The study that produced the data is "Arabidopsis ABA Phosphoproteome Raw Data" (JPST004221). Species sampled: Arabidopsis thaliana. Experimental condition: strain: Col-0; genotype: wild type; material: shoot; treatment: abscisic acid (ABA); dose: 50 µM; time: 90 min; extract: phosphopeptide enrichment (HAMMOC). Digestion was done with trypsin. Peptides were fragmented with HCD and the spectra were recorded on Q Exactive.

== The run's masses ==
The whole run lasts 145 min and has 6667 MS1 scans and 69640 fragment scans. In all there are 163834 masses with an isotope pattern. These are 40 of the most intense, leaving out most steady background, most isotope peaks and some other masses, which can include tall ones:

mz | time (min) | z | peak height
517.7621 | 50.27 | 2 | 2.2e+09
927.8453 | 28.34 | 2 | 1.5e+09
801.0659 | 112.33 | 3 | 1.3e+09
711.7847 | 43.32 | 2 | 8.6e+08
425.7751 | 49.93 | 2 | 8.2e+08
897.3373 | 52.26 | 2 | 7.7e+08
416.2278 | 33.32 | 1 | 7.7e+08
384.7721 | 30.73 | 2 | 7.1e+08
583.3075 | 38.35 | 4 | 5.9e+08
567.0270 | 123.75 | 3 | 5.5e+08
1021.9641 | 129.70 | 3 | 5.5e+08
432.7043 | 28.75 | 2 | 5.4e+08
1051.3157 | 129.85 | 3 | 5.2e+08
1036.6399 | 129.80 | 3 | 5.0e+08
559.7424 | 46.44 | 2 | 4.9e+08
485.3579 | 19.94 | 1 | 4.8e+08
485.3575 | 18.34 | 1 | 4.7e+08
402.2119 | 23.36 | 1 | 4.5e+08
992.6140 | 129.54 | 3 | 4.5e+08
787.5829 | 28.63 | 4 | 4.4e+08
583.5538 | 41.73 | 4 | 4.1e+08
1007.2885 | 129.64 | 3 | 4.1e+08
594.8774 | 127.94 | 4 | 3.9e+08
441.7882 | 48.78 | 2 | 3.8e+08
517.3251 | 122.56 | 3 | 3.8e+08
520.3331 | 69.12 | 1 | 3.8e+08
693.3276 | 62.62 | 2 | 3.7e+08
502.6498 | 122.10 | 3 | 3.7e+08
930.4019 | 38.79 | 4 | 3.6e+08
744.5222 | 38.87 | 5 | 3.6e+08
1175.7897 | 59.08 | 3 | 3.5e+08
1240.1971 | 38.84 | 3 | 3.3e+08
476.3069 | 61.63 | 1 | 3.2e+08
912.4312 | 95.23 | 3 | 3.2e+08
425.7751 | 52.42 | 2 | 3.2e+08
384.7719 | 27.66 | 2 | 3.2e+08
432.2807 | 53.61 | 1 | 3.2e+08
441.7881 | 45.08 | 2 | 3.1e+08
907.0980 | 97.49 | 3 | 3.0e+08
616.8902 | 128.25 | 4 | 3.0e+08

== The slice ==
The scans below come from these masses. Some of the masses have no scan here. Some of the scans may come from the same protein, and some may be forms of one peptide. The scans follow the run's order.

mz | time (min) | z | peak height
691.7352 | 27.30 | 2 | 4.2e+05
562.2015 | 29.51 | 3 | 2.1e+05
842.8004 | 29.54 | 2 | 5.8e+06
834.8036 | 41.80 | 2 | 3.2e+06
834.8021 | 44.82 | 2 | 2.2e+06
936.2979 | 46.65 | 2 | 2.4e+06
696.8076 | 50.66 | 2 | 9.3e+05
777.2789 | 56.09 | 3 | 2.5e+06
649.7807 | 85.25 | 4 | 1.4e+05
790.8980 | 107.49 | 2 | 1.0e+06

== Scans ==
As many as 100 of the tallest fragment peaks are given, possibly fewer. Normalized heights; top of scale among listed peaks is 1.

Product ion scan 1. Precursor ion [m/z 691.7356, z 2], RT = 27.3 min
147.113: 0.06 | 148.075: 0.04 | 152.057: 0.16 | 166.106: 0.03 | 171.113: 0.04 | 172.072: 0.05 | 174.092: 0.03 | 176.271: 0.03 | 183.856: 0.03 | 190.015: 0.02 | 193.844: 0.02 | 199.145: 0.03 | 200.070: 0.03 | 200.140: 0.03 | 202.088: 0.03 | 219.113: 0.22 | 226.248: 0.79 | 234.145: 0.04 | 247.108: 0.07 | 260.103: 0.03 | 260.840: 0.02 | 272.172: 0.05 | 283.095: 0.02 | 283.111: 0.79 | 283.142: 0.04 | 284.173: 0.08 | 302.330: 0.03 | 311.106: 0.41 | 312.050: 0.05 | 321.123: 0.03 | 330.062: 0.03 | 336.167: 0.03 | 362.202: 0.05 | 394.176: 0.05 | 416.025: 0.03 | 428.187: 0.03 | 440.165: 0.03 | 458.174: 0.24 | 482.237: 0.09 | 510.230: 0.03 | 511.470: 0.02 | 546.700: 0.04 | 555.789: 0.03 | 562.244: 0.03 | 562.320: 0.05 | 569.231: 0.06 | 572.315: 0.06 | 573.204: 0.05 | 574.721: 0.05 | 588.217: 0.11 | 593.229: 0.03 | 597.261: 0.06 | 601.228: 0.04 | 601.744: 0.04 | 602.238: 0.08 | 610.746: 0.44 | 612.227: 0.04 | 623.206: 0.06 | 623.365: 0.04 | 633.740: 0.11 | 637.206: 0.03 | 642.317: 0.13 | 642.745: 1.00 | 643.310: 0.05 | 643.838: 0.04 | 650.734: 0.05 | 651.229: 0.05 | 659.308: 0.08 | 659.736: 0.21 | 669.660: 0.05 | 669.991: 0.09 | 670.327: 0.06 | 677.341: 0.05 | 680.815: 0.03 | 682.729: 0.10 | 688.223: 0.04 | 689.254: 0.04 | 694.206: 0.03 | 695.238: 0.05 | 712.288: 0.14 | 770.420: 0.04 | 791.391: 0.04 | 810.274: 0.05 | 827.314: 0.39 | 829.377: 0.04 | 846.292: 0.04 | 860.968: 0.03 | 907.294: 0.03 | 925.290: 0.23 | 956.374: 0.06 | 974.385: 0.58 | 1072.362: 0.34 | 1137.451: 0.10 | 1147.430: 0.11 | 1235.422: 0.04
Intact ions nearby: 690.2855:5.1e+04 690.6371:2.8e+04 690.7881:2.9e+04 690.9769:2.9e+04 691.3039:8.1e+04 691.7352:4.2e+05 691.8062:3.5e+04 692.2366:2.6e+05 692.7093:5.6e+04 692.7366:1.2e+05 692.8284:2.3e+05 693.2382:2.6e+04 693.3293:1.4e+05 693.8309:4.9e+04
Fragment matches:
147.113	y1
284.173	y2
695.238	y5
810.274	y6
925.290	y7
1072.362	y8
1235.422	y9
311.106	b2
458.174	b3
573.204	b4
688.223	b5
482.237	y4-H3PO4
597.261	y5-H3PO4
712.288	y6-H3PO4
827.314	y7-H3PO4
907.294	y7-H2O
974.385	y8-H3PO4
1137.451	y9-H3PO4
569.231	y9-H3PO4^2
247.108	b2-CH4SO
394.176	b3-CH4SO
440.165	b3-H2O
283.111	a2
642.745	precursor-H3PO4^2
659.736	precursor-CH4SO^2
682.729	precursor-H2O^2
First choice: M[Oxidation]YFDDDES[Phospho]HK
Confidence: very high
Also possible: n/a

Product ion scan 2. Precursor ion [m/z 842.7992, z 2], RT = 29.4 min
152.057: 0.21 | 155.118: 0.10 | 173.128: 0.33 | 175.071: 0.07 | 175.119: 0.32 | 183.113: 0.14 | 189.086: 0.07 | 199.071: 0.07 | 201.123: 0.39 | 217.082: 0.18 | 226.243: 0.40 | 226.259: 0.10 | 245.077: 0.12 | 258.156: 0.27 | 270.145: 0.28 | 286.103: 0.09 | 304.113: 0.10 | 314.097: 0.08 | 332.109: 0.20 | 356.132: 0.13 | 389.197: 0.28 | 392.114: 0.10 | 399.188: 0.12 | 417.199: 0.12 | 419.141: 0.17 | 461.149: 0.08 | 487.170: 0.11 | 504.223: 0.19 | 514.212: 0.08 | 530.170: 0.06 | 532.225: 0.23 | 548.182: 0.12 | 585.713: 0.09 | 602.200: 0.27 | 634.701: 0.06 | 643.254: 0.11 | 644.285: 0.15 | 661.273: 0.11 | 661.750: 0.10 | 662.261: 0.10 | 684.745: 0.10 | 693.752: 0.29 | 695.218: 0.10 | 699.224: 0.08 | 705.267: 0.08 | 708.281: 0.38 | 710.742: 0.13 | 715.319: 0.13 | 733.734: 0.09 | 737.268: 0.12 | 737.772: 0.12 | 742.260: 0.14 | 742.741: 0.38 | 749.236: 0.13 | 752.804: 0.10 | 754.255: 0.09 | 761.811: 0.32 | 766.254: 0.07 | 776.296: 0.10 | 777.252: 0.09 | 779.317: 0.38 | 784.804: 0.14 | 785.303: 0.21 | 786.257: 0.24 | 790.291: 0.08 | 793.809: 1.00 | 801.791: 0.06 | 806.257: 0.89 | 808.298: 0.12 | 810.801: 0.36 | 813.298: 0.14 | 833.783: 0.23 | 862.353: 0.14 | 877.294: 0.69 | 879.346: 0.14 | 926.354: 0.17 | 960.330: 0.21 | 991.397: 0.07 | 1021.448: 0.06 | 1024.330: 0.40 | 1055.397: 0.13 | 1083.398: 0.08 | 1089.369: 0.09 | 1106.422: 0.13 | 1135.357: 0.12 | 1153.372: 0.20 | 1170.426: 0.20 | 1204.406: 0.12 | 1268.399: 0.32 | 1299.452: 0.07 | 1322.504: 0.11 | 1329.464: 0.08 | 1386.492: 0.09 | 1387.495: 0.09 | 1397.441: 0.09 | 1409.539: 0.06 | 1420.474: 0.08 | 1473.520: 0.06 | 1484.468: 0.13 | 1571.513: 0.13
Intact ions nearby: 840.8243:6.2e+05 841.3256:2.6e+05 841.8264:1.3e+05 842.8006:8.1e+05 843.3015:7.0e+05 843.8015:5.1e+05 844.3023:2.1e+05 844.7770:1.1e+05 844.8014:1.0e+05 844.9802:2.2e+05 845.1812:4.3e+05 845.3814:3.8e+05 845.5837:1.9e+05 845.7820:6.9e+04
Fragment matches:
175.119	y1
356.132	y2
487.170	y3
602.200	y4
749.236	y5
806.257	y6
877.294	y7
1024.330	y8
1153.372	y9
1268.399	y10
634.701	y10^2
1397.441	y11
699.224	y11^2
1484.468	y12
742.741	y12^2
1571.513	y13
786.257	y13^2
201.123	b2
417.199	b4
532.225	b5
661.273	b6
808.298	b7
879.346	b8
1083.398	b10
1329.464	b12
258.156	y2-H3PO4
389.197	y3-H3PO4
504.223	y4-H3PO4
708.281	y6-H3PO4
742.260	y6-CH4SO
779.317	y7-H3PO4
813.298	y7-CH4SO
926.354	y8-H3PO4
960.330	y8-CH4SO
1055.397	y9-H3PO4
1089.369	y9-CH4SO
1135.357	y9-H2O
1170.426	y10-H3PO4
1204.406	y10-CH4SO
585.713	y10-H3PO4^2
1386.492	y12-H3PO4
1420.474	y12-CH4SO
693.752	y12-H3PO4^2
710.742	y12-CH4SO^2
733.734	y12-H2O^2
1473.520	y13-H3PO4
737.268	y13-H3PO4^2
754.255	y13-CH4SO^2
777.252	y13-H2O^2
183.113	b2-H2O
270.145	b3-H2O
399.188	b4-H2O
514.212	b5-H2O
643.254	b6-H2O
790.291	b7-H2O
173.128	a2
793.809	precursor-H3PO4^2
810.801	precursor-CH4SO^2
175.071	internal-SS
189.086	internal-SE-CO
199.071	internal-SE-H2O
217.082	internal-SE
245.077	internal-ED
286.103	internal-SSE-H2O
304.113	internal-SSE
314.097	internal-SED-H2O
332.109	internal-SED
392.114	internal-DEM[Oxidation]
419.141	internal-SSED
461.149	internal-SEDE
737.772	y13-H3PO4^2 isotope
1387.495	y12-H3PO4 isotope
First choice: ISSEDEM[Oxidation]AGM[Oxidation]DMT[Phospho]R
Confidence: very high
Also possible: n/a

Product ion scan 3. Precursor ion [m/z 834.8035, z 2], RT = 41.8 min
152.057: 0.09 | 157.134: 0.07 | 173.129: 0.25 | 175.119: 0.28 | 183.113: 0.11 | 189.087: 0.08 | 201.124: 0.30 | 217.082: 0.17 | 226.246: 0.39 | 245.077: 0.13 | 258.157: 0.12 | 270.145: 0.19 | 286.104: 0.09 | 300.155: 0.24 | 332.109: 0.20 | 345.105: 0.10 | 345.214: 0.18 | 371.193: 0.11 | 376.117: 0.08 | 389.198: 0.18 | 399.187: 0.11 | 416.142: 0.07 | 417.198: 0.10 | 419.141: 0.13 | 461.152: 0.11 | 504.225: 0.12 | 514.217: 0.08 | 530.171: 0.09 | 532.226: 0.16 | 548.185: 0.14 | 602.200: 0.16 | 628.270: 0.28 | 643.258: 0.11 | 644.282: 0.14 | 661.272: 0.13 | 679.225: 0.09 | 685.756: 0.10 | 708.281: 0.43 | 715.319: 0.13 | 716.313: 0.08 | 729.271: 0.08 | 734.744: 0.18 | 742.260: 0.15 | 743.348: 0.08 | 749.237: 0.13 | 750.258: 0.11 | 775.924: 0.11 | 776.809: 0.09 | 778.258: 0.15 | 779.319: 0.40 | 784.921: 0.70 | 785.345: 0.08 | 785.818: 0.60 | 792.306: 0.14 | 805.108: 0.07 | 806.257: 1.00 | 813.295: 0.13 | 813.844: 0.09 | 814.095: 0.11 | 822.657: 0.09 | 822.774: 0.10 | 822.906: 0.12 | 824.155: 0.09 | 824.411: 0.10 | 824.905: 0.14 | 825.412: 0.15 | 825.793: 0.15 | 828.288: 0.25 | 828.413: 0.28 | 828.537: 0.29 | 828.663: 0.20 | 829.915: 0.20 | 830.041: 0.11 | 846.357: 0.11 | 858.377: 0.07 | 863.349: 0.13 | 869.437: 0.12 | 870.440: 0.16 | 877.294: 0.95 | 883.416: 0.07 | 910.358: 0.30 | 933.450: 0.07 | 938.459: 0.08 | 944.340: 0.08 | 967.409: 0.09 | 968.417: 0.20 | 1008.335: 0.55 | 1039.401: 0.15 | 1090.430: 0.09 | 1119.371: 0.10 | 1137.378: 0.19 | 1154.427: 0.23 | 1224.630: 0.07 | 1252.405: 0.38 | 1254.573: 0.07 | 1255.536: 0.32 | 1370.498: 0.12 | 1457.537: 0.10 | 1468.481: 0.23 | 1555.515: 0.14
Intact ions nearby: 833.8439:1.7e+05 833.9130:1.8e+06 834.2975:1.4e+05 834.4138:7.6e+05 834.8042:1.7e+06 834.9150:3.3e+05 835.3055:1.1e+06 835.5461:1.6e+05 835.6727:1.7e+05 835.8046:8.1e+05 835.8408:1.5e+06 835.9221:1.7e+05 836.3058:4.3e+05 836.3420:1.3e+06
Against scan 2, the neutral mass is about 15.99 Da lighter. Recurring here: scan 2's b4, b5, b6, y1, y4, y5, y6 and y7. Shifted by that mass: scan 2's b7 to 792.306, b8 to 863.349, y8 to 1008.335, y9 to 1137.378, y10 to 1252.405.
Fragment matches:
175.119	y1
602.200	y4
749.237	y5
806.257	y6
877.294	y7
1008.335	y8
1137.378	y9
1252.405	y10
1468.481	y12
734.744	y12^2
1555.515	y13
778.258	y13^2
201.124	b2
417.198	b4
532.226	b5
661.272	b6
792.306	b7
863.349	b8
258.157	y2-H3PO4
389.198	y3-H3PO4
504.225	y4-H3PO4
708.281	y6-H3PO4
742.260	y6-CH4SO
779.319	y7-H3PO4
813.295	y7-CH4SO
910.358	y8-H3PO4
944.340	y8-CH4SO
1039.401	y9-H3PO4
1119.371	y9-H2O
1154.427	y10-H3PO4
1370.498	y12-H3PO4
685.756	y12-H3PO4^2
1457.537	y13-H3PO4
729.271	y13-H3PO4^2
183.113	b2-H2O
270.145	b3-H2O
399.187	b4-H2O
514.217	b5-H2O
643.258	b6-H2O
173.129	a2
785.818	precursor-H3PO4^2
825.793	precursor-H2O^2
189.087	internal-SE-CO
217.082	internal-SE
245.077	internal-ED
332.109	internal-SED
376.117	internal-DEM
419.141	internal-SSED
461.152	internal-SEDE
First choice: ISSEDEMAGM[Oxidation]DMT[Phospho]R
Confidence: very high
Also possible: n/a

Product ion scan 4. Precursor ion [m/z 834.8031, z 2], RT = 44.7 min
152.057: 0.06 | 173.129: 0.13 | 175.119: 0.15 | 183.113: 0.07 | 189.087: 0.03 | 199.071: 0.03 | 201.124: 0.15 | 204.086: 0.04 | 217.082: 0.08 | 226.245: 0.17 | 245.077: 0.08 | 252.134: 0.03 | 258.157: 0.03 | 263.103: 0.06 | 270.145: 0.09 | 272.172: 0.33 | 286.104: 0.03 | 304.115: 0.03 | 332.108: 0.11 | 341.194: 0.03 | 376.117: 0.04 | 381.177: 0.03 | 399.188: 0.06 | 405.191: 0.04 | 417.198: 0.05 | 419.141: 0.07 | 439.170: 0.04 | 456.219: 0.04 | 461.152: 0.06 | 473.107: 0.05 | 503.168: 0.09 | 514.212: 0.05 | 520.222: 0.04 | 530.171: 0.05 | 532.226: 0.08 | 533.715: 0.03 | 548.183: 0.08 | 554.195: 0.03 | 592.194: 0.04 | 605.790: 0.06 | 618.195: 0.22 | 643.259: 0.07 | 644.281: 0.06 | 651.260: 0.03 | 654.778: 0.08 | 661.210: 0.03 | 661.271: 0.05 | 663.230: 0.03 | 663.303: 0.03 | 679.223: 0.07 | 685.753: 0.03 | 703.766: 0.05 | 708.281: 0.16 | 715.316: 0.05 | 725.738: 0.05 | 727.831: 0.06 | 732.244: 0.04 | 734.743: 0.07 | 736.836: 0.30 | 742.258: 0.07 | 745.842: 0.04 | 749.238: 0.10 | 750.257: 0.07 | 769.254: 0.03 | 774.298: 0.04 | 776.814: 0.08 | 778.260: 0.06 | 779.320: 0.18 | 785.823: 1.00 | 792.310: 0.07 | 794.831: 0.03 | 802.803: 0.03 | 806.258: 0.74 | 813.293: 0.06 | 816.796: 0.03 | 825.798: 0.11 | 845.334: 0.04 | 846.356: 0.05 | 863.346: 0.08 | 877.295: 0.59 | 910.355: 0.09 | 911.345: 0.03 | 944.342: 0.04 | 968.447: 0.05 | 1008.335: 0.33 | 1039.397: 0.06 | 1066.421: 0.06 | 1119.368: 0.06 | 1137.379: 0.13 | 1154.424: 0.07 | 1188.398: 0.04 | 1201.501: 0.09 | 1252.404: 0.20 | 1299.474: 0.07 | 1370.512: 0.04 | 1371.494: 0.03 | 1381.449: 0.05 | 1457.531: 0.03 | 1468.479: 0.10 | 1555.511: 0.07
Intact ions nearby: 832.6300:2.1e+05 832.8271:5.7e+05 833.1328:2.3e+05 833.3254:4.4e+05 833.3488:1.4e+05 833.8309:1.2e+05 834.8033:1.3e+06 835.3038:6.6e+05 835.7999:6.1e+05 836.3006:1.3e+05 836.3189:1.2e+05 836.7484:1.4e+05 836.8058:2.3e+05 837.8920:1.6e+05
The same precursor as scan 3, but 3 min later. A modification may sit on another residue here, which would move the fragments between the two sites. Shared peaks include scan 3's y7, y8, y9, y10, y12, y12^2, y13 and y13^2.
Fragment matches:
175.119	y1
503.168	y3
618.195	y4
749.238	y5
806.258	y6
877.295	y7
1008.335	y8
1137.379	y9
1252.404	y10
1381.449	y11
1468.479	y12
734.743	y12^2
1555.511	y13
778.260	y13^2
201.124	b2
417.198	b4
532.226	b5
661.271	b6
792.310	b7
863.346	b8
258.157	y2-H3PO4
405.191	y3-H3PO4
439.170	y3-CH4SO
520.222	y4-H3PO4
554.195	y4-CH4SO
651.260	y5-H3PO4
708.281	y6-H3PO4
742.258	y6-CH4SO
779.320	y7-H3PO4
813.293	y7-CH4SO
910.355	y8-H3PO4
944.342	y8-CH4SO
1039.397	y9-H3PO4
1119.368	y9-H2O
1154.424	y10-H3PO4
1370.512	y12-H3PO4
685.753	y12-H3PO4^2
725.738	y12-H2O^2
1457.531	y13-H3PO4
769.254	y13-H2O^2
183.113	b2-H2O
270.145	b3-H2O
399.188	b4-H2O
514.212	b5-H2O
643.259	b6-H2O
774.298	b7-H2O
845.334	b8-H2O
173.129	a2
802.803	precursor-CH4SO^2
825.798	precursor-H2O^2
189.087	internal-SE-CO
199.071	internal-SE-H2O
217.082	internal-SE
245.077	internal-ED
286.104	internal-SSE-H2O
304.115	internal-SSE
332.108	internal-SED
376.117	internal-DEM
419.141	internal-SSED
461.152	internal-SEDE
First choice: ISSEDEMAGMDM[Oxidation]T[Phospho]R
Confidence: very high
Also possible: n/a

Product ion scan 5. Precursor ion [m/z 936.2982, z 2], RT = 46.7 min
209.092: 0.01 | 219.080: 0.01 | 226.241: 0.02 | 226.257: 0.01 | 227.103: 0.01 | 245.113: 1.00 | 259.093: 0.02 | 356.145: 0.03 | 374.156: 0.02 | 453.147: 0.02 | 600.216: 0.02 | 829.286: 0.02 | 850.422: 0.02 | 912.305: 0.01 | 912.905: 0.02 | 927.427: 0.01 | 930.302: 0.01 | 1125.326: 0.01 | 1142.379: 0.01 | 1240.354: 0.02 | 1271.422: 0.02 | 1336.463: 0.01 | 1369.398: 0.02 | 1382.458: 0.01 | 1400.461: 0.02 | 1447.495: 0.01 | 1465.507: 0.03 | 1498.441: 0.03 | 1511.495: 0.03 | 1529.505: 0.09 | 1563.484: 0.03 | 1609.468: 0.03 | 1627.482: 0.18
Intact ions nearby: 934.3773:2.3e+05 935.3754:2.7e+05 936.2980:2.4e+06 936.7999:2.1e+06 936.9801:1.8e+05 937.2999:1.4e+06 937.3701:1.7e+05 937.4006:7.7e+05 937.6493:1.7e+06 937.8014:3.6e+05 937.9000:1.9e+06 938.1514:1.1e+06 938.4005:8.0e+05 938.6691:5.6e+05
Fragment matches:
245.113	y2
374.156	y3
219.080	b2
453.147	b4
600.216	b5
829.286	b8
1125.326	b10
1240.354	b11
1369.398	b12
1498.441	b13
1627.482	b14
227.103	y2-H2O
356.145	y3-H2O
1142.379	b11-H3PO4
1271.422	b12-H3PO4
1400.461	b13-H3PO4
1529.505	b14-H3PO4
1563.484	b14-CH4SO
1609.468	b14-H2O
259.093	internal-EE
First choice: M[Oxidation]ASM[Oxidation]FGGDT[Phospho]DDEEEPE
Confidence: very high
Also possible: n/a

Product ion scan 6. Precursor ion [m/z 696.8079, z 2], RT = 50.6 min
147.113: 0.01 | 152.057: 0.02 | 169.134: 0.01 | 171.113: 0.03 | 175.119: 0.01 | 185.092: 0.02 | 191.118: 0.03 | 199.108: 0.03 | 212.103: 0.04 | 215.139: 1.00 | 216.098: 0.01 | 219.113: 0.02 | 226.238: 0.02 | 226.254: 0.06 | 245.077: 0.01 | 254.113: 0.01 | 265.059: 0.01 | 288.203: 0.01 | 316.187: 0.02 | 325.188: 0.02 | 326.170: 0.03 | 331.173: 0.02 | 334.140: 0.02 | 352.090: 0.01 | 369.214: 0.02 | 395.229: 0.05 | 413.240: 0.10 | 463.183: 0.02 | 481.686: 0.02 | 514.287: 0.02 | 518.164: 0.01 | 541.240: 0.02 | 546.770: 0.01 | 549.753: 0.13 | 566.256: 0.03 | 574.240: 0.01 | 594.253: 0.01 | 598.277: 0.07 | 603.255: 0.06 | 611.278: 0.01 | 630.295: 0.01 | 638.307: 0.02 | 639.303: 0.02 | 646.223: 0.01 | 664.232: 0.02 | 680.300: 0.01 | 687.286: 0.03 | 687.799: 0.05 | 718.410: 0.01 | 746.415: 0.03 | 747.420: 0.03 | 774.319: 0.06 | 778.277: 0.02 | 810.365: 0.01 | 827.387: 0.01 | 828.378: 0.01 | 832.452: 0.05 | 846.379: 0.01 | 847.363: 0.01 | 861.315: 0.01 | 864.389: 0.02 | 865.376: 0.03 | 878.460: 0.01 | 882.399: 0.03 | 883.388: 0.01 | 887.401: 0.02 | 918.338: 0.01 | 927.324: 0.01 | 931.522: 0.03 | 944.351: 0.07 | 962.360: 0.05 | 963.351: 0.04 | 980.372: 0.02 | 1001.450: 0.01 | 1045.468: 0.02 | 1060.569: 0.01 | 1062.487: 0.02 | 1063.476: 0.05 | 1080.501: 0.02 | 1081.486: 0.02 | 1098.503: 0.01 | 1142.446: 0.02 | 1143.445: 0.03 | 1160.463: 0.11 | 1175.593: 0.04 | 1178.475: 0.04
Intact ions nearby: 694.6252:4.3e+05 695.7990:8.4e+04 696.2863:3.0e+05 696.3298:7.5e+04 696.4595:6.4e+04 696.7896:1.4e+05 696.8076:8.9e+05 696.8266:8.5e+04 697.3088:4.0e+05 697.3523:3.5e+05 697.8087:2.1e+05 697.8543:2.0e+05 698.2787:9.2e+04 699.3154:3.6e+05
Fragment matches:
215.139	y2
316.187	y3
413.240	y4
514.287	y5
185.092	b2
352.090	b3
664.232	b7
778.277	b8
980.372	b10
1178.475	b12
395.229	y4-H2O
254.113	b3-H3PO4
518.164	b5-H2O
566.256	b7-H3PO4
646.223	b7-H2O
680.300	b8-H3PO4
861.315	b9-H2O
882.399	b10-H3PO4
962.360	b10-H2O
963.351	b10-NH3
1080.501	b12-H3PO4
1160.463	b12-H2O
687.799	precursor-H2O^2
171.113	internal-TP-CO
199.108	internal-TP
216.098	internal-NT
265.059	internal-PS[Phospho]
First choice: SPS[Phospho]PSGANTTPTPV
Confidence: moderate
Also possible: S[Phospho]PSPSGANTTPTPV, very low
The fragments leave the site open.

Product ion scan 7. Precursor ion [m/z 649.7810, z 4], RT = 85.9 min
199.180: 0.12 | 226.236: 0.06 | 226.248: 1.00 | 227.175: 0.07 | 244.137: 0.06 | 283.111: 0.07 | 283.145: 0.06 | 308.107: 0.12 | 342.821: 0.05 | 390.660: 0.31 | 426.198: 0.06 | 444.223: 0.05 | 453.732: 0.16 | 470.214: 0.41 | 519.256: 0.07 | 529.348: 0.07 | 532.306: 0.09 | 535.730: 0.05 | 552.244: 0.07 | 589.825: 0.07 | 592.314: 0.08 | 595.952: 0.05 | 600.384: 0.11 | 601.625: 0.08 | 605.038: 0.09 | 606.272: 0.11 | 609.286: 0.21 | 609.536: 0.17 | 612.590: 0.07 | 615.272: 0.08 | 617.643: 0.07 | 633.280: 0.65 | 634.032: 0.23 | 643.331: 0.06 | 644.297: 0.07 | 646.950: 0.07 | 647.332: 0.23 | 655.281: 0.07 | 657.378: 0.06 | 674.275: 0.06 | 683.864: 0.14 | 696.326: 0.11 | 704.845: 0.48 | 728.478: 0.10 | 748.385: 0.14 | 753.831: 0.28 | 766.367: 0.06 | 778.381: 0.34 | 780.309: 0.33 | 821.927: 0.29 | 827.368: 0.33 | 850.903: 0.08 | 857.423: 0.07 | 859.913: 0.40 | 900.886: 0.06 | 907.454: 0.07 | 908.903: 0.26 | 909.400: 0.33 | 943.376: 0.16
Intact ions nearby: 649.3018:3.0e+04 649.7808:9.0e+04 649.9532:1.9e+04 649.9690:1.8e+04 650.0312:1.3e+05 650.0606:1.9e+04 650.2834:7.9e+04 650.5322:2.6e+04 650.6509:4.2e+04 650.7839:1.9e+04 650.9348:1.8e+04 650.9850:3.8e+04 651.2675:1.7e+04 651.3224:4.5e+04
Fragment matches:
529.348	y4
600.384	y5
728.478	y6
696.326	y11^2
753.831	y12^2
827.368	y13^2
908.903	y14^2
606.272	y14^3
655.281	y15^3
470.214	b5
633.280	b6
780.309	b7
390.660	b7^2
943.376	b8
532.306	y9-H3PO4^2
589.825	y10-H3PO4^2
647.332	y11-H3PO4^2
704.845	y12-H3PO4^2
778.381	y13-H3PO4^2
859.913	y14-H3PO4^2
615.272	b6-H2O
909.400	y14^2 isotope
First choice: HGGFAYM[Oxidation]YFDDDES[Phospho]HKAIQLR
Confidence: very high
Also possible: n/a

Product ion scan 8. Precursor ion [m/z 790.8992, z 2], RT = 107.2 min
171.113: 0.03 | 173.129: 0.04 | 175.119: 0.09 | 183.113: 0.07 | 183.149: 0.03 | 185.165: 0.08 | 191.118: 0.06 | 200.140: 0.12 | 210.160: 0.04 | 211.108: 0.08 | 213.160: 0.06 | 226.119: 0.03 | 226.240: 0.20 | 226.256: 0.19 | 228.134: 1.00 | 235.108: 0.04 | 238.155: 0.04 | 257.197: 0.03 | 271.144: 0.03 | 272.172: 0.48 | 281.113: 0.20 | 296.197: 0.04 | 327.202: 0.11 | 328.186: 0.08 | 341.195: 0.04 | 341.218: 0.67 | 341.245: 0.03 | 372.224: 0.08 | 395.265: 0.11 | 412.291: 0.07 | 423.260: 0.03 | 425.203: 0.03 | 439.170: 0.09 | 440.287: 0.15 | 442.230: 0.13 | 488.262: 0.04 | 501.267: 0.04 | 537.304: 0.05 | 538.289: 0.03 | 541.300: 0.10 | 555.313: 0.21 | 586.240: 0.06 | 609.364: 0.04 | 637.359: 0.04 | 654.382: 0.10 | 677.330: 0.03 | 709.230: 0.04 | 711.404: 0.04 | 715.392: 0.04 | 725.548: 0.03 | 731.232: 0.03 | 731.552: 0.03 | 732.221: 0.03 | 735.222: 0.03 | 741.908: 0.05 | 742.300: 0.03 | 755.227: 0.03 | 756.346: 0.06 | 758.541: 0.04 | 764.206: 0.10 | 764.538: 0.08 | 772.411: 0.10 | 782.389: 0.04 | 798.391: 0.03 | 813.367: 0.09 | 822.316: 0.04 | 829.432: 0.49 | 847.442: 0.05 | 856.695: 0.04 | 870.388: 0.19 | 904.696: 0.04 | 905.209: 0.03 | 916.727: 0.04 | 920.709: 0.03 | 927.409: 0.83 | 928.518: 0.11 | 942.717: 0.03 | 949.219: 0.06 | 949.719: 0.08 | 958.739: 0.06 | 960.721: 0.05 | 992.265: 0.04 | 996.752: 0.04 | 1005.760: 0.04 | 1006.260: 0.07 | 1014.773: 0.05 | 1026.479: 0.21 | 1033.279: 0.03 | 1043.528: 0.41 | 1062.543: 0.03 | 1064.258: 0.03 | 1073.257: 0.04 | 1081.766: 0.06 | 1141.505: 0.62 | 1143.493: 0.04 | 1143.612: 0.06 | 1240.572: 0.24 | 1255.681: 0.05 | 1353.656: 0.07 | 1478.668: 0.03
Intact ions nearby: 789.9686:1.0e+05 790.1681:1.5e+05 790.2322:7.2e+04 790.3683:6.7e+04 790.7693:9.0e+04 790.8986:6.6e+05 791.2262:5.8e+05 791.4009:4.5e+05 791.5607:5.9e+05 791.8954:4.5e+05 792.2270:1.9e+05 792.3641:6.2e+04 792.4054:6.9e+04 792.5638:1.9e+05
Fragment matches:
175.119	y1
272.172	y2
439.170	y3
586.240	y4
756.346	y6
813.367	y7
870.388	y8
927.409	y9
1026.479	y10
1141.505	y11
1240.572	y12
1353.656	y13
677.330	y13^2
228.134	b2
341.218	b3
440.287	b4
555.313	b5
654.382	b6
711.404	b7
341.195	y3-H3PO4
488.262	y4-H3PO4
715.392	y7-H3PO4
772.411	y8-H3PO4
829.432	y9-H3PO4
1043.528	y11-H3PO4
1255.681	y13-H3PO4
211.108	b2-NH3
423.260	b4-NH3
537.304	b5-H2O
538.289	b5-NH3
637.359	b6-NH3
200.140	a2
412.291	a4
741.908	precursor-H3PO4^2
782.389	precursor-NH3^2
171.113	internal-GL
185.165	internal-LV-CO
213.160	internal-LV
327.202	internal-NLV
328.186	internal-LVD
442.230	internal-NLVD
First choice: INLVDVGGGGLFS[Phospho]PR
Confidence: very high
Also possible: n/a

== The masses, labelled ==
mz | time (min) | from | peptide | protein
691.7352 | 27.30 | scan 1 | M[Oxidation]YFDDDES[Phospho]HK | AMT1-1
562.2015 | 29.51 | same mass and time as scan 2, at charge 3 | ISSEDEM[Oxidation]AGM[Oxidation]DMT[Phospho]R | AMT1-1
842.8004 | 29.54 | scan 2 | ISSEDEM[Oxidation]AGM[Oxidation]DMT[Phospho]R | AMT1-1
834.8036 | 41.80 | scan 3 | ISSEDEMAGM[Oxidation]DMT[Phospho]R | AMT1-1
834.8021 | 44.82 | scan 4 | ISSEDEMAGMDM[Oxidation]T[Phospho]R | AMT1-1
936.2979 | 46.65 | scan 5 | M[Oxidation]ASM[Oxidation]FGGDT[Phospho]DDEEEPE | hypothetical protein (A0A7G2FN03)
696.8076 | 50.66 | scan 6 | SPS[Phospho]PSGANTTPTPV (site uncertain) | AMT1-1
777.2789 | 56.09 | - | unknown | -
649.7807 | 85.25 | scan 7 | HGGFAYM[Oxidation]YFDDDES[Phospho]HKAIQLR | AMT1-1
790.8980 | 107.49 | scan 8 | INLVDVGGGGLFS[Phospho]PR | hypothetical protein (A0A7G2FN03)

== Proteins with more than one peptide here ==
- Scans 1, 2, 3, 4, 6 and 7: 4 peptides of Ammonium transporter 1 member 1 (AMT1-1, P54144). These scans cover residues 448-482 and 488-501 of its 501 residues.
- Scans 5 and 8: 2 peptides of hypothetical protein (AT9943_LOCUS23186, A0A7G2FN03). These scans cover residues 813-827 and 1587-1602 of its 1602 residues.